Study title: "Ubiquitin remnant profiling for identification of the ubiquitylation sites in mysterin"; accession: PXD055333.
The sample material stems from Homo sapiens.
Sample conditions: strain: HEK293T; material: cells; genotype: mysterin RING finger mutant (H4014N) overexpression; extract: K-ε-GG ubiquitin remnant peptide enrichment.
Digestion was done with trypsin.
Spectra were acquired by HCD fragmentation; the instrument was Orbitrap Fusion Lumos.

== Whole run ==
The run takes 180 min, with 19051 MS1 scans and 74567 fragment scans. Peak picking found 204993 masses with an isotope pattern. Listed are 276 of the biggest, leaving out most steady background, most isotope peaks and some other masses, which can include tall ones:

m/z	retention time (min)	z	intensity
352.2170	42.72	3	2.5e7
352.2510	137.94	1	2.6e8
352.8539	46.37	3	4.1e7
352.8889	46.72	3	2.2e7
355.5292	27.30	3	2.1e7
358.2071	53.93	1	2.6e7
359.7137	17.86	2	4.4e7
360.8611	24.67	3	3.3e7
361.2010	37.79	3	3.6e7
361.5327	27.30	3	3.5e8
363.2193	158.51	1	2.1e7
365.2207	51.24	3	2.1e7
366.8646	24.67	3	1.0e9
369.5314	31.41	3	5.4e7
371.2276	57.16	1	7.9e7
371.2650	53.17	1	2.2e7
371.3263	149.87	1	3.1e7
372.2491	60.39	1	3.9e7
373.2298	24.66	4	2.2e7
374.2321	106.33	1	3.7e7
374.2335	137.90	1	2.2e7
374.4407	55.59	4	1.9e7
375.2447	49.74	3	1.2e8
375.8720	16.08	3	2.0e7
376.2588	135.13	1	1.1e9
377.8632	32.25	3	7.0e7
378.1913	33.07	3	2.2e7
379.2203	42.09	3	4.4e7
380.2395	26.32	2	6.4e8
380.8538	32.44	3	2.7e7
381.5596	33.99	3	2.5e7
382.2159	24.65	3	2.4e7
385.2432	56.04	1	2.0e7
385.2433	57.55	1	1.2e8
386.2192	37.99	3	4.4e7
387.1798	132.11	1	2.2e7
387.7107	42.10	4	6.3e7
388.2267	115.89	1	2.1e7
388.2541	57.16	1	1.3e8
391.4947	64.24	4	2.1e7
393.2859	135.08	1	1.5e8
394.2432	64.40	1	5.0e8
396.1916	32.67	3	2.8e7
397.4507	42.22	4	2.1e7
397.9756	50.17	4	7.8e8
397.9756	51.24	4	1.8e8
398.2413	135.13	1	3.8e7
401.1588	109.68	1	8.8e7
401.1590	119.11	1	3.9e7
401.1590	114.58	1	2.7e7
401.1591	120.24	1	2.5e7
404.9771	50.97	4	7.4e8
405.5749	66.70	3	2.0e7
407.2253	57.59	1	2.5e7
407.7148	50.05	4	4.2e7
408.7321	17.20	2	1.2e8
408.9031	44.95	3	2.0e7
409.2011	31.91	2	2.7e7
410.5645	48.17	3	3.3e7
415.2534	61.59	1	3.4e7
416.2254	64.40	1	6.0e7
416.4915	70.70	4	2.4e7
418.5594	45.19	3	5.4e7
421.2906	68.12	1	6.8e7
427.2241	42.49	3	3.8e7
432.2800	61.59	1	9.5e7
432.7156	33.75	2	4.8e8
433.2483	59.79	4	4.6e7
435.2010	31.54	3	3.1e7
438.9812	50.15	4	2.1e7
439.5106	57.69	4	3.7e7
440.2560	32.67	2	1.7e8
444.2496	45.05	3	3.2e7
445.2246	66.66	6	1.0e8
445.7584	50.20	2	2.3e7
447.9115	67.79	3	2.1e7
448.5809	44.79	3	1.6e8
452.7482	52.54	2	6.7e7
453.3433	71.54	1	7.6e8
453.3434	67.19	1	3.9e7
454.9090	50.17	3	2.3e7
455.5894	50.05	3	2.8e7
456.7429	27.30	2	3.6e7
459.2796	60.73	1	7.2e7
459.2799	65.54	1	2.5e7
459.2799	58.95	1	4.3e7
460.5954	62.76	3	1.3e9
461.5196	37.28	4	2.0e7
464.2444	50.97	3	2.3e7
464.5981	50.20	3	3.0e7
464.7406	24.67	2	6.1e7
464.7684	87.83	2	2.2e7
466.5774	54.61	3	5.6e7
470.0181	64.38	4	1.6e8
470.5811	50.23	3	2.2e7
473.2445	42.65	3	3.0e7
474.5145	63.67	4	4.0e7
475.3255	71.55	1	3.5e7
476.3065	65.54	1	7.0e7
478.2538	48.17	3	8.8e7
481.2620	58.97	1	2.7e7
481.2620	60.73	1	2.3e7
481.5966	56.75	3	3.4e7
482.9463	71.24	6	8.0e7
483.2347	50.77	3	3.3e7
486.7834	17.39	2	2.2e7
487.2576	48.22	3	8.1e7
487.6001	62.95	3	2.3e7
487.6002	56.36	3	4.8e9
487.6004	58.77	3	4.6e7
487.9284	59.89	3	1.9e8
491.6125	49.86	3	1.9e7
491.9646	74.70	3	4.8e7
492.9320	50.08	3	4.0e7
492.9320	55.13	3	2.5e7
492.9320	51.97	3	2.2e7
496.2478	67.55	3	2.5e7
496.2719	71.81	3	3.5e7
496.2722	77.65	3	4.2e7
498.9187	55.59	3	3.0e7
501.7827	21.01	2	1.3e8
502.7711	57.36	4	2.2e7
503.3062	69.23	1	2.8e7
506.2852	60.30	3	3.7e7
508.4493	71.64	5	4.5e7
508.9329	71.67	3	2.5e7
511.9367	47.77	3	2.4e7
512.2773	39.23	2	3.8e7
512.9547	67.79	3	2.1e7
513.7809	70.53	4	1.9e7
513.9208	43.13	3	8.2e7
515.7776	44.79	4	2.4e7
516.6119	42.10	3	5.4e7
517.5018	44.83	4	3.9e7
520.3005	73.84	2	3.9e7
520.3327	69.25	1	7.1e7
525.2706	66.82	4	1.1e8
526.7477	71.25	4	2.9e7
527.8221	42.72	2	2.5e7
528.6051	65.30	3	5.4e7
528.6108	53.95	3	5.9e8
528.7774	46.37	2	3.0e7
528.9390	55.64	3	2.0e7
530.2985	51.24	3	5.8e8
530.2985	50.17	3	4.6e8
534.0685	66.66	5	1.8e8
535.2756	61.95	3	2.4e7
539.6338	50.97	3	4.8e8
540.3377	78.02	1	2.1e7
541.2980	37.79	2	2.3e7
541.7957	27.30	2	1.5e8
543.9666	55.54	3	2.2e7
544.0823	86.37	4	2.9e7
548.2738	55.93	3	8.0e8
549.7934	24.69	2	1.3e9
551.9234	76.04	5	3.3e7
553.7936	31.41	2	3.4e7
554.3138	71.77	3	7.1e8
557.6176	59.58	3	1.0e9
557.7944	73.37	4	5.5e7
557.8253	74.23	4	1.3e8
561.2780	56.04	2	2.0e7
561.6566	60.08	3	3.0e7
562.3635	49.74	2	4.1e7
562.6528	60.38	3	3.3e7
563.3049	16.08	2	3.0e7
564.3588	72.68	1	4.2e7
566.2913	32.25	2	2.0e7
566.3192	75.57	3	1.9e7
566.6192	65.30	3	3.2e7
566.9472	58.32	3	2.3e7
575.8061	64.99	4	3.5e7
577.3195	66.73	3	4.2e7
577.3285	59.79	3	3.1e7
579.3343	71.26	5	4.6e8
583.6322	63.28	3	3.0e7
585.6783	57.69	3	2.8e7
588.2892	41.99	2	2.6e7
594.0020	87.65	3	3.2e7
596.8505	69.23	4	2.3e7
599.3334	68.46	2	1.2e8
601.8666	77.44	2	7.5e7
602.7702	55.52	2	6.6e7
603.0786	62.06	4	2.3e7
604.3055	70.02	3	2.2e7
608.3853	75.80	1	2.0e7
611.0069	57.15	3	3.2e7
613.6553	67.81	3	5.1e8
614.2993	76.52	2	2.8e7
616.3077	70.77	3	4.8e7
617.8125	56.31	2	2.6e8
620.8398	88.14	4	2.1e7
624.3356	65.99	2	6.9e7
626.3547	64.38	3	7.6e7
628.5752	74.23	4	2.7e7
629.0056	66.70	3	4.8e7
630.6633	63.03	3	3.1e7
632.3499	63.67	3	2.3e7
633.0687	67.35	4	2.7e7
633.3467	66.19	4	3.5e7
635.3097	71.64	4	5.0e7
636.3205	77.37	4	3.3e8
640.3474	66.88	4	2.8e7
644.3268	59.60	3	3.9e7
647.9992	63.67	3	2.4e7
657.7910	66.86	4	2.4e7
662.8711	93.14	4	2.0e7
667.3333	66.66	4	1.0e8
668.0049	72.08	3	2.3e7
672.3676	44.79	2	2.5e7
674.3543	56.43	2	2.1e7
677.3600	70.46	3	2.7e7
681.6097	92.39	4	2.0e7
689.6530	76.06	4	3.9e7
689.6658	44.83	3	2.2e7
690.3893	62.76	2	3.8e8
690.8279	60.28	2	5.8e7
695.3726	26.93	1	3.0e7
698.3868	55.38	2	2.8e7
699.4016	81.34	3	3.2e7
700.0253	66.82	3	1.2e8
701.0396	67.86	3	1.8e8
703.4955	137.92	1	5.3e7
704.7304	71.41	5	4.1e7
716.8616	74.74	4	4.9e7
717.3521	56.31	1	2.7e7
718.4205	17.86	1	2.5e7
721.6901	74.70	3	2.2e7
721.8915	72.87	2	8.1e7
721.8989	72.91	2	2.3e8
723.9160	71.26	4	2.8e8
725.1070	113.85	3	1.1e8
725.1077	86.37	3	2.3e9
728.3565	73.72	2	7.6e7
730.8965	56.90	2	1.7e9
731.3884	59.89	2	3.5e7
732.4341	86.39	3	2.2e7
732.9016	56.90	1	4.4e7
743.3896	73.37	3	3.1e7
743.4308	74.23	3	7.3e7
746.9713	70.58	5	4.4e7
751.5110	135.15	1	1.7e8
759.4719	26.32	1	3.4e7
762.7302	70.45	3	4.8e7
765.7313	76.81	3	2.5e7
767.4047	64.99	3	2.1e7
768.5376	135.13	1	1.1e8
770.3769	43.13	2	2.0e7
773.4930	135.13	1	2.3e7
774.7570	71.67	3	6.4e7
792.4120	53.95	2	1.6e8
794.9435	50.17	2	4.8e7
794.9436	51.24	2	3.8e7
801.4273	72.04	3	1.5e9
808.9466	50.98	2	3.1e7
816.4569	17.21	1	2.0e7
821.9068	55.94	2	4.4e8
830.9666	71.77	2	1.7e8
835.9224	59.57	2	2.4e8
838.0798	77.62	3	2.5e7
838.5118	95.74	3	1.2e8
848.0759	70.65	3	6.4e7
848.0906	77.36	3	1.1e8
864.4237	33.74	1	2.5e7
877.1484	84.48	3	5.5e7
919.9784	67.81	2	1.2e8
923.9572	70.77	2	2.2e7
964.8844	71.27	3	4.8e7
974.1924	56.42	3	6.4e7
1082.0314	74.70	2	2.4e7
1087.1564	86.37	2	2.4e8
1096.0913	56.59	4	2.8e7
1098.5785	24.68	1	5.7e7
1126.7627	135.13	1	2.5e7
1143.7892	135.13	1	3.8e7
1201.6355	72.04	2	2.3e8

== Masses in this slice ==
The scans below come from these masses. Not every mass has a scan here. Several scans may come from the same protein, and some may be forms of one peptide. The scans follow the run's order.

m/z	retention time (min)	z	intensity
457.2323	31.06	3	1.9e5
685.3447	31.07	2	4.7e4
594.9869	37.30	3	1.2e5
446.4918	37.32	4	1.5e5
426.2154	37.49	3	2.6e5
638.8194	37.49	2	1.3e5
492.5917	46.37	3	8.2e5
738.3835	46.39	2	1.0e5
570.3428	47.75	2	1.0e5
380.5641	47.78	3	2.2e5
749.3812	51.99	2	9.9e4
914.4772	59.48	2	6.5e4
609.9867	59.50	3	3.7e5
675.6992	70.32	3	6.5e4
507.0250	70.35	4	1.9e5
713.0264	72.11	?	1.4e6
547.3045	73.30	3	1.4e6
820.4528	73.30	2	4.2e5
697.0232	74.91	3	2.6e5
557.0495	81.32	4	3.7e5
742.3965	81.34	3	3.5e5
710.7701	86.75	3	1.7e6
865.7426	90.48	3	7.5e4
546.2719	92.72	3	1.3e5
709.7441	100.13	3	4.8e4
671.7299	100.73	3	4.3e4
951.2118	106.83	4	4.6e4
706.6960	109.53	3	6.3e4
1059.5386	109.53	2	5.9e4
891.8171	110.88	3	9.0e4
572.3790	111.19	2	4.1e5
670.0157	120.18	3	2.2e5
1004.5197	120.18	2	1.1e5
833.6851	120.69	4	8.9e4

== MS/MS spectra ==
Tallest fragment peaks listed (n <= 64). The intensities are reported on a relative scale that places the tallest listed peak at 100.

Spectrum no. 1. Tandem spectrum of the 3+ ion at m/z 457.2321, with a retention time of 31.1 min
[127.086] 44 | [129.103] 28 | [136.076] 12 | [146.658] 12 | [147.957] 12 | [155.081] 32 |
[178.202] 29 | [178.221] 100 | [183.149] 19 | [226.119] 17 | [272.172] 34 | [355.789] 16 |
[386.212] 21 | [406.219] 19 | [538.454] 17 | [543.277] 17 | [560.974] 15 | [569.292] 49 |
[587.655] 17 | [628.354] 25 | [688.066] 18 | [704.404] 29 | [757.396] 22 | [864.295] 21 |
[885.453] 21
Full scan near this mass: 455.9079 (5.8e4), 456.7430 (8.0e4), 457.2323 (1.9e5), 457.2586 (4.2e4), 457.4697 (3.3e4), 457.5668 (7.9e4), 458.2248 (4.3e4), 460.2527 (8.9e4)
What each peak is:
127.09 → a2
155.08 → b2
226.12 → b3
272.17 → y2
386.21 → y3
628.35 → y4
757.40 → y5
885.45 → y6
Call: GPAASTQEK(gg)NPR
How sure: 99%
Protein: Condensin complex subunit 1 (NCAPD2, Q15021)

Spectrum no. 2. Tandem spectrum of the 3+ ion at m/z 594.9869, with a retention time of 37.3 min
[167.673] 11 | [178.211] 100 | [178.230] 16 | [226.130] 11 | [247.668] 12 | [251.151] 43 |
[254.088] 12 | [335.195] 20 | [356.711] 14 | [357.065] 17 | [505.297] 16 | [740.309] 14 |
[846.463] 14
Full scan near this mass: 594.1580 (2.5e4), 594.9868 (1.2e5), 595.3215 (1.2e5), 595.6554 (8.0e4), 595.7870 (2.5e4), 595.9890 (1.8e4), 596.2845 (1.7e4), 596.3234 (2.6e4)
What each peak is:
251.15 → b2
335.20 → y3
505.30 → y5
846.46 → y8
Call: LHAATSK(gg)NNNLAVTSK
How sure: 90%
Protein: V-type proton ATPase subunit C 1 (ATP6V1C1, P21283)

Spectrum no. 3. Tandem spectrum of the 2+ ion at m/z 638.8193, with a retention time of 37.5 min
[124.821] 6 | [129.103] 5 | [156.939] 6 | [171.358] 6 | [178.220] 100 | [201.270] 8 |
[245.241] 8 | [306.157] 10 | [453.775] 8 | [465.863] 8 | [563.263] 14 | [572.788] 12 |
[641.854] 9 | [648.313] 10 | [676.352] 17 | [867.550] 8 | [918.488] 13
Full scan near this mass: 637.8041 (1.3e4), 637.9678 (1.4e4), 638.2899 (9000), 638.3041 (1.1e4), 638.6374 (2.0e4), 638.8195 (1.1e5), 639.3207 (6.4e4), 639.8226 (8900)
What each peak is:
306.16 → y2
563.26 → y4
676.35 → y5
918.49 → y6
Call: ETQK(gg)LQEMR
How sure: 99%
Protein: Condensin complex subunit 1 (NCAPD2, Q15021)

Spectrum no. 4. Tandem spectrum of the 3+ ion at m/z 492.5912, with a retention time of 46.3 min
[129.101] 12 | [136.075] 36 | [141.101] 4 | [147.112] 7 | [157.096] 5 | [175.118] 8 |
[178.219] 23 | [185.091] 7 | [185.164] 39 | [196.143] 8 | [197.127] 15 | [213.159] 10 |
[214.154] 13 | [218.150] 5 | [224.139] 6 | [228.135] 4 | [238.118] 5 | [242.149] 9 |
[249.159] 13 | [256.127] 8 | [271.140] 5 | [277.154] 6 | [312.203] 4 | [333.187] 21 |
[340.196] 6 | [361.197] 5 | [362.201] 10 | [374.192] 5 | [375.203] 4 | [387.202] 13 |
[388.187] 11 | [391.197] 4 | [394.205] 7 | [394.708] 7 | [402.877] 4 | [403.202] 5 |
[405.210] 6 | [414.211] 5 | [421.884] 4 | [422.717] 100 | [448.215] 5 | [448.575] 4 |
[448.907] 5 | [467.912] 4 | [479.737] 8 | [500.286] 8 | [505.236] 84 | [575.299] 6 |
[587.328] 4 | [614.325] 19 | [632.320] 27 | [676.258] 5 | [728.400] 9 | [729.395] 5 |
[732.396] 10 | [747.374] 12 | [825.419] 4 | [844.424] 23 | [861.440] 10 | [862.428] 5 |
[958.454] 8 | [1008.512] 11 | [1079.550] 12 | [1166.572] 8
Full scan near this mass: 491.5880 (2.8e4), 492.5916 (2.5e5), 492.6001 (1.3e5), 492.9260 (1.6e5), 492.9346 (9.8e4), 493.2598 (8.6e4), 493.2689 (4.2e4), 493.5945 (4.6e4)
What each peak is:
136.08 → immonium Y
175.12 → y1
214.15 → a2
224.14 → b2-H2O
228.14 → LN internal
242.15 → b2
249.16 → LY-CO internal
277.15 → LY internal
312.20 → PK(gg)-CO internal
333.19 → y3
340.20 → PK(gg) internal
374.19 → y6^2
387.20 → b3-H2O
388.19 → b3-NH3
391.20 → YLN internal
405.21 → b3
422.72 → y7^2
448.22 → y4
479.74 → y8^2
500.29 → b4-H2O
505.24 → y5
614.33 → b5-H2O
729.40 → b6
747.37 → y6
844.42 → y7
958.45 → y8
Call: QLYLNPK(gg)GDSAR
How sure: 99%
Protein: Condensin complex subunit 1 (NCAPD2, Q15021)

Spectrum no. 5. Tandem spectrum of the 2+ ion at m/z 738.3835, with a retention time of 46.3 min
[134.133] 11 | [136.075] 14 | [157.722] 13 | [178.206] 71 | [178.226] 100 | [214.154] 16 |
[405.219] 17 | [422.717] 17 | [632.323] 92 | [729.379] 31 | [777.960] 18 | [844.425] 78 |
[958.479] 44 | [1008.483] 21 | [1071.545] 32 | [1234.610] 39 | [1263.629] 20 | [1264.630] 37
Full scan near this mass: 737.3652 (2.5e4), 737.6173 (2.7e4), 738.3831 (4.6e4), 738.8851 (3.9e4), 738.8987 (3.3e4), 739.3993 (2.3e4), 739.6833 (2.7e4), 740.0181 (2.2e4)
The same neutral mass as scan 4, at another charge and at about the same time. Shared peaks include that scan's b3, b6, y7 and y7^2.
What each peak is:
136.08 → immonium Y
214.15 → a2
405.22 → b3
422.72 → y7^2
729.38 → b6
844.43 → y7
958.48 → y8
1071.55 → y9
1234.61 → y10
Call: QLYLNPK(gg)GDSAR
How sure: 90%
Protein: Condensin complex subunit 1 (NCAPD2, Q15021)

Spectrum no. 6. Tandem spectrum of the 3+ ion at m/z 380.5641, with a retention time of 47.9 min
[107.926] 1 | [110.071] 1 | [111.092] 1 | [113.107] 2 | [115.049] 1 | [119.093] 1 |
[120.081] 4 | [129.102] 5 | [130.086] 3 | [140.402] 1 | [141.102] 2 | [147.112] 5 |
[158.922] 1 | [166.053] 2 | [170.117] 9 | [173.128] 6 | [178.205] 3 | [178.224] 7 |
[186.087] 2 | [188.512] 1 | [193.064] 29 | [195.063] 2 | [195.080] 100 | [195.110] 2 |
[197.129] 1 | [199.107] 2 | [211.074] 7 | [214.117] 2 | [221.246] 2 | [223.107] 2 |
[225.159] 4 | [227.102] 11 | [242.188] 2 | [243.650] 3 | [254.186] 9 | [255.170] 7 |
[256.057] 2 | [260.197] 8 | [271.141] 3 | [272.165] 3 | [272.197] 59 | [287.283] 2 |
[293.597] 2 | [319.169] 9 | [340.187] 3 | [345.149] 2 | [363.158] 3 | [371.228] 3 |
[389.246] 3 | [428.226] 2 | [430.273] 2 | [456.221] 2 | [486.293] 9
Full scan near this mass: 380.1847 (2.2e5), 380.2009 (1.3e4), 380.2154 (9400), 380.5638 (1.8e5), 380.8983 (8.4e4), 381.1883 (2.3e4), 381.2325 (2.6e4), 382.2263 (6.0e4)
What each peak is:
129.10 → y1-H2O
130.09 → y1-NH3
147.11 → y1
242.19 → y2-H2O
243.65 → y4^2
260.20 → y2
371.23 → y3-H2O
486.29 → y4
Call: LK(gg)GQIPEIK
How sure: 90%
Protein: Prefoldin subunit 3 (VBP1, P61758)

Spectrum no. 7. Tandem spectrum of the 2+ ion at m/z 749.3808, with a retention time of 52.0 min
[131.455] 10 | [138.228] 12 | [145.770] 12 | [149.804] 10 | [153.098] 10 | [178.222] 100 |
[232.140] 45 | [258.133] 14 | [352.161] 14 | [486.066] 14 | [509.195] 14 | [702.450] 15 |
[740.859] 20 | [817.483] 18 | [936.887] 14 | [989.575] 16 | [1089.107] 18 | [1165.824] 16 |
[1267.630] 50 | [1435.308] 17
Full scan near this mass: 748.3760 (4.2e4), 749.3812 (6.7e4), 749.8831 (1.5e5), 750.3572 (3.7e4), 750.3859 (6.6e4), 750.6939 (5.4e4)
What each peak is:
509.20 → b5
702.45 → y5
740.86 → precursor-NH3^2
817.48 → y6
989.58 → y8
Call: (pyro)-QPGNETADTVLK(gg)K
How sure: 80%
Other candidates: (pyro)-QPGNETADTVLKK(gg) (10%)
The fragments leave the site open.
Protein: Prefoldin subunit 3 (VBP1, P61758)

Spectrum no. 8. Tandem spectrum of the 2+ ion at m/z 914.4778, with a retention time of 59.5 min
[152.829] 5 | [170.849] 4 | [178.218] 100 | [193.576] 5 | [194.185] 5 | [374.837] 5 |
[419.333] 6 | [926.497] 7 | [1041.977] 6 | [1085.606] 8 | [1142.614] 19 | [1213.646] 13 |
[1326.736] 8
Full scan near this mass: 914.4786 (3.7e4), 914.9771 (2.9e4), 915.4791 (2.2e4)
What each peak is:
1085.61 → y8
1142.61 → y9
1213.65 → y10
1326.74 → y11
Call: LSDADLAGPLQK(gg)ETQK
How sure: 85%
Protein: Condensin complex subunit 1 (NCAPD2, Q15021)

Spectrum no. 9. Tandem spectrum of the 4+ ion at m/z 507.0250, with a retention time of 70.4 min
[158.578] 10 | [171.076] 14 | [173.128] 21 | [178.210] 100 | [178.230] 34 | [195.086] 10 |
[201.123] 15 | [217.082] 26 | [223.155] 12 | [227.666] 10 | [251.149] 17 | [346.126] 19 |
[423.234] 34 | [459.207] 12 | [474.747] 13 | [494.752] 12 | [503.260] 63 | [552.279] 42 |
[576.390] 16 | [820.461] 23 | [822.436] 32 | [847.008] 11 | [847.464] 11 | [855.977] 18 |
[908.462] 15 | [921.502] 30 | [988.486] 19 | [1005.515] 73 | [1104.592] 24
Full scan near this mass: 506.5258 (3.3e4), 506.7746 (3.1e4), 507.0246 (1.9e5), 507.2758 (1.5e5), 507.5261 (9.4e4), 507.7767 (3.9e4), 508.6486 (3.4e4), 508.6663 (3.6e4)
What each peak is:
173.13 → a2
201.12 → b2
217.08 → TD internal
223.16 → LH-CO internal
251.15 → LH internal
346.13 → TDE internal
423.23 → y3
459.21 → TDEI internal
494.75 → y7-NH3^2
503.26 → y7^2
552.28 → y4
908.46 → y6
921.50 → b8
988.49 → y7-NH3
1005.52 → y7
1104.59 → y8
Call: VTDEILHLVPNK(gg)ETFR
How sure: 90%
Protein: Poly(A) polymerase gamma (PAPOLG, Q9BWT3)

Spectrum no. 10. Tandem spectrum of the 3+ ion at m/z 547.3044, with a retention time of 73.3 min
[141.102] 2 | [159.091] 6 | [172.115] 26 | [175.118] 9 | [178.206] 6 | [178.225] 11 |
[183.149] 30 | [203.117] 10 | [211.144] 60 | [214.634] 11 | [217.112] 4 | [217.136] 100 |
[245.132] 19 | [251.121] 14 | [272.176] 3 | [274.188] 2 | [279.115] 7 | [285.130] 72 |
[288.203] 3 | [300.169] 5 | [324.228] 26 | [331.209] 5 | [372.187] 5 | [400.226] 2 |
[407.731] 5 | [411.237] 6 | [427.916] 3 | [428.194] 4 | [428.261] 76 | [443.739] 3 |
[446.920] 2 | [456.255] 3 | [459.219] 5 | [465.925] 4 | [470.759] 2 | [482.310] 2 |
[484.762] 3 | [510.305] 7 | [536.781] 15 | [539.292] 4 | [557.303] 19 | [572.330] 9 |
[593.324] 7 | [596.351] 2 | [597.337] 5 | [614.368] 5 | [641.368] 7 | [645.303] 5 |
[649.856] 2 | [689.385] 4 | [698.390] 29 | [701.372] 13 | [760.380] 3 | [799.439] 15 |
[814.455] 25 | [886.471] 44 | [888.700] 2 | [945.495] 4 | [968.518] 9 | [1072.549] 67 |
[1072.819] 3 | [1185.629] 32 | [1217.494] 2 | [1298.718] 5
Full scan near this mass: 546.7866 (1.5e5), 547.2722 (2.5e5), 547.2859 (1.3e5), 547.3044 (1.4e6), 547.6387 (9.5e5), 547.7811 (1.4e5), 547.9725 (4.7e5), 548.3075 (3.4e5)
What each peak is:
159.09 → immonium W
175.12 → y1
183.15 → LP-CO internal
211.14 → LP internal
214.63 → y4^2
217.14 → a2
245.13 → b2
272.18 → IW-CO internal
274.19 → y2
300.17 → IW internal
324.23 → LPL internal
331.21 → y3
372.19 → K(gg)E internal
400.23 → y6^2
411.24 → y4-NH3
428.26 → y4
443.74 → y7^2
459.22 → SK(gg)E internal
465.93 → y11^3
510.31 → PLIW internal
536.78 → y8^2
539.29 → y5-H2O
557.30 → y5
593.32 → y9^2
597.34 → PLIWS internal
649.86 → y10^2
689.39 → y11-H2O^2
698.39 → y11^2
799.44 → y6
886.47 → y7
1072.55 → y8
1185.63 → y9
1298.72 → y10
Call: MLPLIWSK(gg)EPGVR
How sure: 99%
Protein: Condensin complex subunit 1 (NCAPD2, Q15021)

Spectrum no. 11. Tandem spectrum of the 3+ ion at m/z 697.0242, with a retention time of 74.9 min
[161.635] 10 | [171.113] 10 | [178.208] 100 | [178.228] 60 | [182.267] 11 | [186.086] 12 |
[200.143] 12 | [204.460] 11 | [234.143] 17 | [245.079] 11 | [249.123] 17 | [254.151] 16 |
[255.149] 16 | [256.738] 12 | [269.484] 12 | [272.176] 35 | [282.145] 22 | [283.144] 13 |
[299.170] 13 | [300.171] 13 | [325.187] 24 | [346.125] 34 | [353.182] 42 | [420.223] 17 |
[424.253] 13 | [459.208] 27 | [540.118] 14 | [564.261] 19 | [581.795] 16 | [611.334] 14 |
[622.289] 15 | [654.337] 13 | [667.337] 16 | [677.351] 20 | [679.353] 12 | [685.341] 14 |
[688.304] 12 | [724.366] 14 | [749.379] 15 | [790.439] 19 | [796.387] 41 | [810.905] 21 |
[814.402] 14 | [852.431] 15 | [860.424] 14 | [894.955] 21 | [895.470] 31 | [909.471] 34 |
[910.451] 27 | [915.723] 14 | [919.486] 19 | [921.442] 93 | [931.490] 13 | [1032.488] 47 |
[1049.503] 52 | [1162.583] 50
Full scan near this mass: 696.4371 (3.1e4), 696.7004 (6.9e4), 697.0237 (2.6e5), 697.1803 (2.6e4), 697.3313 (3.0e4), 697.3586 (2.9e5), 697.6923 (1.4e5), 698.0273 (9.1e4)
What each peak is:
171.11 → GL internal
186.09 → b2
234.14 → y2
282.15 → b3-NH3
299.17 → b3
346.13 → TDE internal
353.18 → b4-NH3
420.22 → y3
459.21 → TDEI internal
581.80 → y9^2
622.29 → y5
654.34 → y17^3
667.34 → b7-H2O
685.34 → b7
796.39 → b8-H2O
810.91 → y13^2
814.40 → b8
860.42 → y14^2
909.47 → b9-H2O
910.45 → b9-NH3
921.44 → y7
1032.49 → y8-NH3
1049.50 → y8
1162.58 → y9
Call: QGLAVTDEILQGK(gg)SDWSK
How sure: 99%
Protein: Poly(A) polymerase gamma (PAPOLG, Q9BWT3)

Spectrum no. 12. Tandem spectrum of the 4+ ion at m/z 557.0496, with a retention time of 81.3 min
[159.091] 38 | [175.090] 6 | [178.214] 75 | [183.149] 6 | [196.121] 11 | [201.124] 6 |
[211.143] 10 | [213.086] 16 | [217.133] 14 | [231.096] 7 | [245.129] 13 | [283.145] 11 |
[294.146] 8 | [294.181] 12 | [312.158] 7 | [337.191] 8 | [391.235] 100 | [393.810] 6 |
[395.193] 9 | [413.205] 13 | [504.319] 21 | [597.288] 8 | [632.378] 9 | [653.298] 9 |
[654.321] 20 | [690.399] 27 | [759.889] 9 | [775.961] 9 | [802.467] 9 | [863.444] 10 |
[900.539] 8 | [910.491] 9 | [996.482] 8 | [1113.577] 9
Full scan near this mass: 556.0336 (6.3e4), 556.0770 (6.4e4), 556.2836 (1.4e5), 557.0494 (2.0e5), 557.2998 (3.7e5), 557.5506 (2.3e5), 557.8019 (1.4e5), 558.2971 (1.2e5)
What each peak is:
159.09 → immonium W
183.15 → PL-CO internal
196.12 → y3^2
201.12 → TV internal
211.14 → PL internal
213.09 → b2-H2O
217.13 → PF-CO internal
231.10 → b2
245.13 → PF internal
294.18 → y2
312.16 → b3-H2O
337.19 → y5-NH3^2
391.24 → y3
413.21 → b4-H2O
504.32 → y4
654.32 → b11-H2O^2
690.40 → y5
759.89 → b13-NH3^2
900.54 → y7
1113.58 → b9
Call: ETVTK(gg)GFVHPDPLWIPFK
How sure: 90%
Protein: Condensin complex subunit 1 (NCAPD2, Q15021)

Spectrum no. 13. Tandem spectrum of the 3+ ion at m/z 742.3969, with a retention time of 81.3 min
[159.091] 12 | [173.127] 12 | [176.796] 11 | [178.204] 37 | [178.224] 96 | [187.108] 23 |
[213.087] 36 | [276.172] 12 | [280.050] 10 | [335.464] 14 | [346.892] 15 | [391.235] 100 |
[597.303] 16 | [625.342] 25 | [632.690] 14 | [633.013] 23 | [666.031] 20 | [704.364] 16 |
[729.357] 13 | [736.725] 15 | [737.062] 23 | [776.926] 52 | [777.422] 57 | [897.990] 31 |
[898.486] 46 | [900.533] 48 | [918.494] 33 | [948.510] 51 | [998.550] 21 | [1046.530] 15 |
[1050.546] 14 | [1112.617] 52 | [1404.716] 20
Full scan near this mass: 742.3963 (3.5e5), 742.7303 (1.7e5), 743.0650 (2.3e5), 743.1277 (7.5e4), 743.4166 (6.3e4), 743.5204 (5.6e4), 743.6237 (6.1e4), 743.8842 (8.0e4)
What each peak is:
159.09 → immonium W
213.09 → b2-H2O
276.17 → y2-H2O
391.24 → y3
597.30 → b10-NH3^2
625.34 → y10^2
736.73 → precursor-NH3^3
737.06 → precursor-NH3^3 13C
776.93 → y13^2
777.42 → y13^2 13C
897.99 → y14^2
898.49 → y14^2 13C
900.53 → y7
948.51 → y15^2
1112.62 → y9
Call: ETVTK(gg)GFVHPDPLWIPFK
How sure: 90%
Protein: Condensin complex subunit 1 (NCAPD2, Q15021)

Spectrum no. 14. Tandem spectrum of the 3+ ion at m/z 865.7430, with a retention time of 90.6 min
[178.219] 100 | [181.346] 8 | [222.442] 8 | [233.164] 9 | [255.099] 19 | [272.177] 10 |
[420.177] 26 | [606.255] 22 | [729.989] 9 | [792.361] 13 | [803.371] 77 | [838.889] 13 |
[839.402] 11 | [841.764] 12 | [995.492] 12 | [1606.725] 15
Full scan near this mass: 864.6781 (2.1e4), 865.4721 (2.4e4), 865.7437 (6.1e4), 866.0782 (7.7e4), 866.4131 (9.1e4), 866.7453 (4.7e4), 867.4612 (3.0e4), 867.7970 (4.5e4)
What each peak is:
255.10 → b2-H2O
420.18 → b3
606.26 → b4
803.37 → y12^2
838.89 → y13^2
995.49 → y16^2
Call: (ac)-TEFWLISAPGEK(gg)TC(cam)QQTWEK
How sure: 35%
Other candidates: (ac)-TEFWLISAPGEKTC(cam)QQTWEK(gg) (25%)
The fragments leave the site open.
Protein: V-type proton ATPase subunit C 1 (ATP6V1C1, P21283), if the peptide is right

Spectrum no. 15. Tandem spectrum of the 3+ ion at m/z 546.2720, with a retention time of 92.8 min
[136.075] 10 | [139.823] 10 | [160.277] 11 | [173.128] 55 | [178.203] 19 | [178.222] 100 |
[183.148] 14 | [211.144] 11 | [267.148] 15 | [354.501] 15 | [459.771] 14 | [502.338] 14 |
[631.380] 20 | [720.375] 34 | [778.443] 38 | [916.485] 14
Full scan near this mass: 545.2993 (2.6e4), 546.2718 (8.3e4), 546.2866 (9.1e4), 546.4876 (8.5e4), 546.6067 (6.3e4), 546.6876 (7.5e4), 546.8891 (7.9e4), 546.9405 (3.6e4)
What each peak is:
502.34 → y3
631.38 → y4
778.44 → y5
Call: SDFFQSFFEK(gg)LK
How sure: 65%
Other candidates: SDFFQSFFEKLK(gg) (25%)
The fragments leave the site open.
Protein: Poly(A) polymerase gamma (PAPOLG, Q9BWT3)

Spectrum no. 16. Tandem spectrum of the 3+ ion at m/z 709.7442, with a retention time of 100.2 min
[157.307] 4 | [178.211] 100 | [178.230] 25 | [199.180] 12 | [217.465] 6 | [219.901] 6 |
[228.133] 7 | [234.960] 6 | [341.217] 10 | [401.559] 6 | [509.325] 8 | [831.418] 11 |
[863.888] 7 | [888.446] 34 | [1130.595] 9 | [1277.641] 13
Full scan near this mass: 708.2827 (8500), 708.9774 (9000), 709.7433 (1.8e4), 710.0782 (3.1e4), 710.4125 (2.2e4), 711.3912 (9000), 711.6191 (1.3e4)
What each peak is:
199.18 → a2
341.22 → b3
831.42 → y8
888.45 → y9
1277.64 → y11
Call: LLNILGLIFK(gg)GPAASTQEK
How sure: 90%
Protein: Condensin complex subunit 1 (NCAPD2, Q15021)

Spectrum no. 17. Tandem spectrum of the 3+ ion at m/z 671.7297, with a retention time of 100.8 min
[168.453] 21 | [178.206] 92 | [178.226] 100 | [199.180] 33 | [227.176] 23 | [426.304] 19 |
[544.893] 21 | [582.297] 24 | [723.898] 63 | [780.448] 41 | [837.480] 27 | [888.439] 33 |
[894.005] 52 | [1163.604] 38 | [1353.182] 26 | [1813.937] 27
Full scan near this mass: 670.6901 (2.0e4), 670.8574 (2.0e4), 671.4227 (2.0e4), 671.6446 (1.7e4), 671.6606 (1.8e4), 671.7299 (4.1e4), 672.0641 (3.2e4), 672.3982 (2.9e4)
Against scan 16, the neutral mass is about 114.04 Da lighter. Recurring here: that scan's y9. Moved by the same mass: scan 16's b3 to 227.18 (b2 here), y11 to 1163.60.
What each peak is:
199.18 → a2
227.18 → b2
582.30 → y11^2
723.90 → y14^2
780.45 → y15^2
888.44 → y9
894.01 → y17^2
1163.60 → y11
Call: LLNILGLIFKGPAASTQEK
How sure: 90%
Protein: Condensin complex subunit 1 (NCAPD2, Q15021)

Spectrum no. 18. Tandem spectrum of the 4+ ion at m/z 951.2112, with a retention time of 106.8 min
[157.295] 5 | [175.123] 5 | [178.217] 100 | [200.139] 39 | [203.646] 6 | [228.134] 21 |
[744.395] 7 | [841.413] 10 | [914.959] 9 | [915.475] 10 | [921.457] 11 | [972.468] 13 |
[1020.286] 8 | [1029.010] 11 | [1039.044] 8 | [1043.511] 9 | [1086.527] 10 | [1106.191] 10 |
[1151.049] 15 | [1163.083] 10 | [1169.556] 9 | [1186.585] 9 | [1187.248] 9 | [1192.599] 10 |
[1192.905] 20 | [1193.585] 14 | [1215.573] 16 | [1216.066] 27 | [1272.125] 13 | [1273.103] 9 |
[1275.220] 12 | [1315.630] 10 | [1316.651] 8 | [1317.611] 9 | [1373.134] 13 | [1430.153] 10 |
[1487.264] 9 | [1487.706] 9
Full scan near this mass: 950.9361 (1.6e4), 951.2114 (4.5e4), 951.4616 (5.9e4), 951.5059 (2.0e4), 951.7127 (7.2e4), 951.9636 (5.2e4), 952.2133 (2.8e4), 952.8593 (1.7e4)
What each peak is:
200.14 → a2
228.13 → b2
841.41 → y14^2
914.96 → y15^2
921.46 → y8
972.47 → y16^2
1029.01 → y17^2
1086.53 → y18^2
1151.05 → y19^2
1169.56 → y10
1186.59 → b20-H2O^2
1215.57 → y20^2
1216.07 → y20^2 13C
1272.13 → y21^2
1315.63 → y22^2
1373.13 → y23^2
Call: NLSTATK(gg)NLDSLEEDLDFLRDQFTTTEVNMAR
How sure: 90%
Protein: Prefoldin subunit 3 (VBP1, P61758)

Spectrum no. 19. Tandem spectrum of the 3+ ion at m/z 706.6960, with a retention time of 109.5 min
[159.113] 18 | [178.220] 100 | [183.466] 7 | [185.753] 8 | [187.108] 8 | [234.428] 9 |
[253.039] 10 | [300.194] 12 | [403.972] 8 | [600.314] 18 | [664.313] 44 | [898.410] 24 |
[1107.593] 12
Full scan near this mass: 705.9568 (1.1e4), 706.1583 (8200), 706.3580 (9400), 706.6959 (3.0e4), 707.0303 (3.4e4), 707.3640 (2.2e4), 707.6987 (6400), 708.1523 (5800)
What each peak is:
159.11 → a2
187.11 → b2
300.19 → b3
600.31 → y5-CH4SO
664.31 → y5
898.41 → y7
1107.59 → b10
Call: SVLFQIFSQGISFPSWM(ox)K
How sure: 90%
Protein: Inactive ubiquitin thioesterase OTULINL (OTULINL, Q9NUU6)

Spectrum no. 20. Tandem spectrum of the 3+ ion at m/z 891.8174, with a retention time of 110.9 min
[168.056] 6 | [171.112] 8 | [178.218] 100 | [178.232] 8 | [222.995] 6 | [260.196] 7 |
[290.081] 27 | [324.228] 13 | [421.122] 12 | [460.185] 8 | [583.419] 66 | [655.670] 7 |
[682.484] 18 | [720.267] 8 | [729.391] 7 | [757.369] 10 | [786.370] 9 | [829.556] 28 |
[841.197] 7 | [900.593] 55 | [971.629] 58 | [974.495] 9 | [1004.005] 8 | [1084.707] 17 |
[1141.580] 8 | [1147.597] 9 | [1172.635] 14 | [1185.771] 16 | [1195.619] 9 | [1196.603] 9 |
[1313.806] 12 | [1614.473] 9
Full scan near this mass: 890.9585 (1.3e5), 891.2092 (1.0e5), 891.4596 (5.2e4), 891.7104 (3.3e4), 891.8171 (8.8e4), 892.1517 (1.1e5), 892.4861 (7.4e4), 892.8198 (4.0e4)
What each peak is:
171.11 → b2
260.20 → y2
290.08 → C(cam)E internal
324.23 → PLL internal
421.12 → C(cam)EM internal
460.19 → b4
583.42 → y5
682.48 → y6
720.27 → b6
786.37 → b13-H2O^2
829.56 → y7
900.59 → y8
971.63 → y9
1084.71 → y10
1185.77 → y11
1313.81 → y12
Call: GIC(cam)EMELLDGK(gg)QTLAAFVPLLLK
How sure: 99%
Protein: Condensin complex subunit 1 (NCAPD2, Q15021)

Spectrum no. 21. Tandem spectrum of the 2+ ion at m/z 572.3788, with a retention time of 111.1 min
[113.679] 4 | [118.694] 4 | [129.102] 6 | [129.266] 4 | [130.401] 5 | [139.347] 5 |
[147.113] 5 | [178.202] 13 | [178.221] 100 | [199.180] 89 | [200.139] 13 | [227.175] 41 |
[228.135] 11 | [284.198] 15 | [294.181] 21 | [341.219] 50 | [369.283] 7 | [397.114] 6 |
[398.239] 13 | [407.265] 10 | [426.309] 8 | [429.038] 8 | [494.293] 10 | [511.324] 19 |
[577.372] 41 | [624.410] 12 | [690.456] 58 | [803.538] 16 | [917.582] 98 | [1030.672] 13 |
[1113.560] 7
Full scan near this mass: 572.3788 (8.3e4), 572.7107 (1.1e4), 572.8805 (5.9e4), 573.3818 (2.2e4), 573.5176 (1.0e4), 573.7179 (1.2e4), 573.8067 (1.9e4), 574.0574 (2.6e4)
What each peak is:
129.10 → y1-H2O
147.11 → y1
199.18 → a2
200.14 → LN-CO internal
227.18 → b2
228.14 → LN internal
284.20 → ILG internal
294.18 → y2
341.22 → b3
398.24 → NILG internal
407.27 → y3
577.37 → y5
624.41 → b6
690.46 → y6
803.54 → y7
917.58 → y8
1030.67 → y9
Call: LLNILGLIFK
How sure: 99%
Protein: Condensin complex subunit 1 (NCAPD2, Q15021)

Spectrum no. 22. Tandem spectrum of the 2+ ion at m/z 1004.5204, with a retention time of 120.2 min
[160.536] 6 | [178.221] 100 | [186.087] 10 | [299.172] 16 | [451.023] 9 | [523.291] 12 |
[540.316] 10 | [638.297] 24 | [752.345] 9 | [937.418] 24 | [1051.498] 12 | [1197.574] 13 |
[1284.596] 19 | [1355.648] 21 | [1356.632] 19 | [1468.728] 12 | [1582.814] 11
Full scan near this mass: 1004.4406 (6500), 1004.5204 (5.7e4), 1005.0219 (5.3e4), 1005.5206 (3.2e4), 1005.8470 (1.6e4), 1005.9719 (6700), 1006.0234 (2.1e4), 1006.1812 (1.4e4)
What each peak is:
186.09 → b2
299.17 → b3
523.29 → b5-NH3
540.32 → b5
638.30 → y5
752.35 → y6
937.42 → y8
1197.57 → y10
1284.60 → y11
1355.65 → y12
1468.73 → y13
Call: NAIQLLASFLANNPFSC(cam)K
How sure: 99%
Protein: Condensin complex subunit 1 (NCAPD2, Q15021)

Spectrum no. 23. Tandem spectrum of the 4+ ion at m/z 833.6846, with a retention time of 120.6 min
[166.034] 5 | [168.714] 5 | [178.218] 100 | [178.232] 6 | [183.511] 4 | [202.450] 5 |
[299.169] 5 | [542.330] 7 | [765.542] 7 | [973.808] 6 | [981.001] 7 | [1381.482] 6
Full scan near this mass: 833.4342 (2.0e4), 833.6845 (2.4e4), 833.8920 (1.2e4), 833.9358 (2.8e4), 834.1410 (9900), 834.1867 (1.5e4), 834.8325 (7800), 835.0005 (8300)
What each peak is:
299.17 → b3
542.33 → y5
981.00 → y17^2
Call: NAIQLLASFLANNPFSC(cam)K(gg)LSDADLAGPLQK via the M+1 peak
How sure: 55%
Protein: Condensin complex subunit 1 (NCAPD2, Q15021), if the peptide is right

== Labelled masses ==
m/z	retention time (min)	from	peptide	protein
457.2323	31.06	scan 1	GPAASTQEK(gg)NPR	NCAPD2
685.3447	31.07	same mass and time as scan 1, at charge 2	GPAASTQEK(gg)NPR	NCAPD2
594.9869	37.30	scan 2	LHAATSK(gg)NNNLAVTSK	ATP6V1C1
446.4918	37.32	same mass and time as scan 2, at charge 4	LHAATSK(gg)NNNLAVTSK	ATP6V1C1
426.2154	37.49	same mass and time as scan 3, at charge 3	ETQK(gg)LQEMR	NCAPD2
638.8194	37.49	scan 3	ETQK(gg)LQEMR	NCAPD2
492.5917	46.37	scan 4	QLYLNPK(gg)GDSAR	NCAPD2
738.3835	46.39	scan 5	QLYLNPK(gg)GDSAR	NCAPD2
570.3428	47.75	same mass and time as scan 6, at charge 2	LK(gg)GQIPEIK	VBP1
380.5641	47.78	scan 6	LK(gg)GQIPEIK	VBP1
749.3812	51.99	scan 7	(pyro)-QPGNETADTVLK(gg)K (site uncertain)	VBP1
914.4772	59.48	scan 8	LSDADLAGPLQK(gg)ETQK	NCAPD2
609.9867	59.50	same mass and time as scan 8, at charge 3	LSDADLAGPLQK(gg)ETQK	NCAPD2
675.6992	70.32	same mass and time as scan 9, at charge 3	VTDEILHLVPNK(gg)ETFR	PAPOLG
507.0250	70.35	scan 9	VTDEILHLVPNK(gg)ETFR	PAPOLG
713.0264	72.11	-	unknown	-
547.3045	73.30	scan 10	MLPLIWSK(gg)EPGVR	NCAPD2
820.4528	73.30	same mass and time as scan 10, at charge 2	MLPLIWSK(gg)EPGVR	NCAPD2
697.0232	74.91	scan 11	QGLAVTDEILQGK(gg)SDWSK	PAPOLG
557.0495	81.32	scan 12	ETVTK(gg)GFVHPDPLWIPFK	NCAPD2
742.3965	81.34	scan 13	ETVTK(gg)GFVHPDPLWIPFK	NCAPD2
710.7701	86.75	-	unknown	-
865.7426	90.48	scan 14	(ac)-TEFWLISAPGEK(gg)TC(cam)QQTWEK (only a guess)	ATP6V1C1, if the peptide is right
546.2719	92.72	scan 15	SDFFQSFFEK(gg)LK (site uncertain)	PAPOLG
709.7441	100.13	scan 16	LLNILGLIFK(gg)GPAASTQEK	NCAPD2
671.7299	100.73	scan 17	LLNILGLIFKGPAASTQEK	NCAPD2
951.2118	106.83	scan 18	NLSTATK(gg)NLDSLEEDLDFLRDQFTTTEVNMAR	VBP1
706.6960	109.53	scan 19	SVLFQIFSQGISFPSWM(ox)K	OTULINL
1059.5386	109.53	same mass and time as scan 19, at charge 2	SVLFQIFSQGISFPSWM(ox)K	OTULINL
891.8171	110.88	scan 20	GIC(cam)EMELLDGK(gg)QTLAAFVPLLLK	NCAPD2
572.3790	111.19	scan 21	LLNILGLIFK	NCAPD2
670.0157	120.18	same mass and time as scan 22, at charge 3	NAIQLLASFLANNPFSC(cam)K	NCAPD2
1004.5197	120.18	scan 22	NAIQLLASFLANNPFSC(cam)K	NCAPD2
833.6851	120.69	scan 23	NAIQLLASFLANNPFSC(cam)K(gg)LSDADLAGPLQK via the M+1 peak (uncertain)	NCAPD2, if the peptide is right

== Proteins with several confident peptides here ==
- Scans 1, 3, 4, 5, 8, 10, 12, 13, 16, 17, 20, 21 and 22: 10 peptides of Condensin complex subunit 1 (NCAPD2, Q15021). These scans cover residues 423-461, 562-583, 678-690, 699-710, 851-868 and 998-1020 of its 1401 residues. Scan 23 may belong here too.
- Scans 6, 7 and 18: 3 peptides of Prefoldin subunit 3 (VBP1, P61758). These scans cover residues 40-52, 74-82 and 147-178 of its 197 residues.
- Scans 9, 11 and 15: 3 peptides of Poly(A) polymerase gamma (PAPOLG, Q9BWT3). These scans cover residues 126-137, 205-220 and 342-359 of its 736 residues.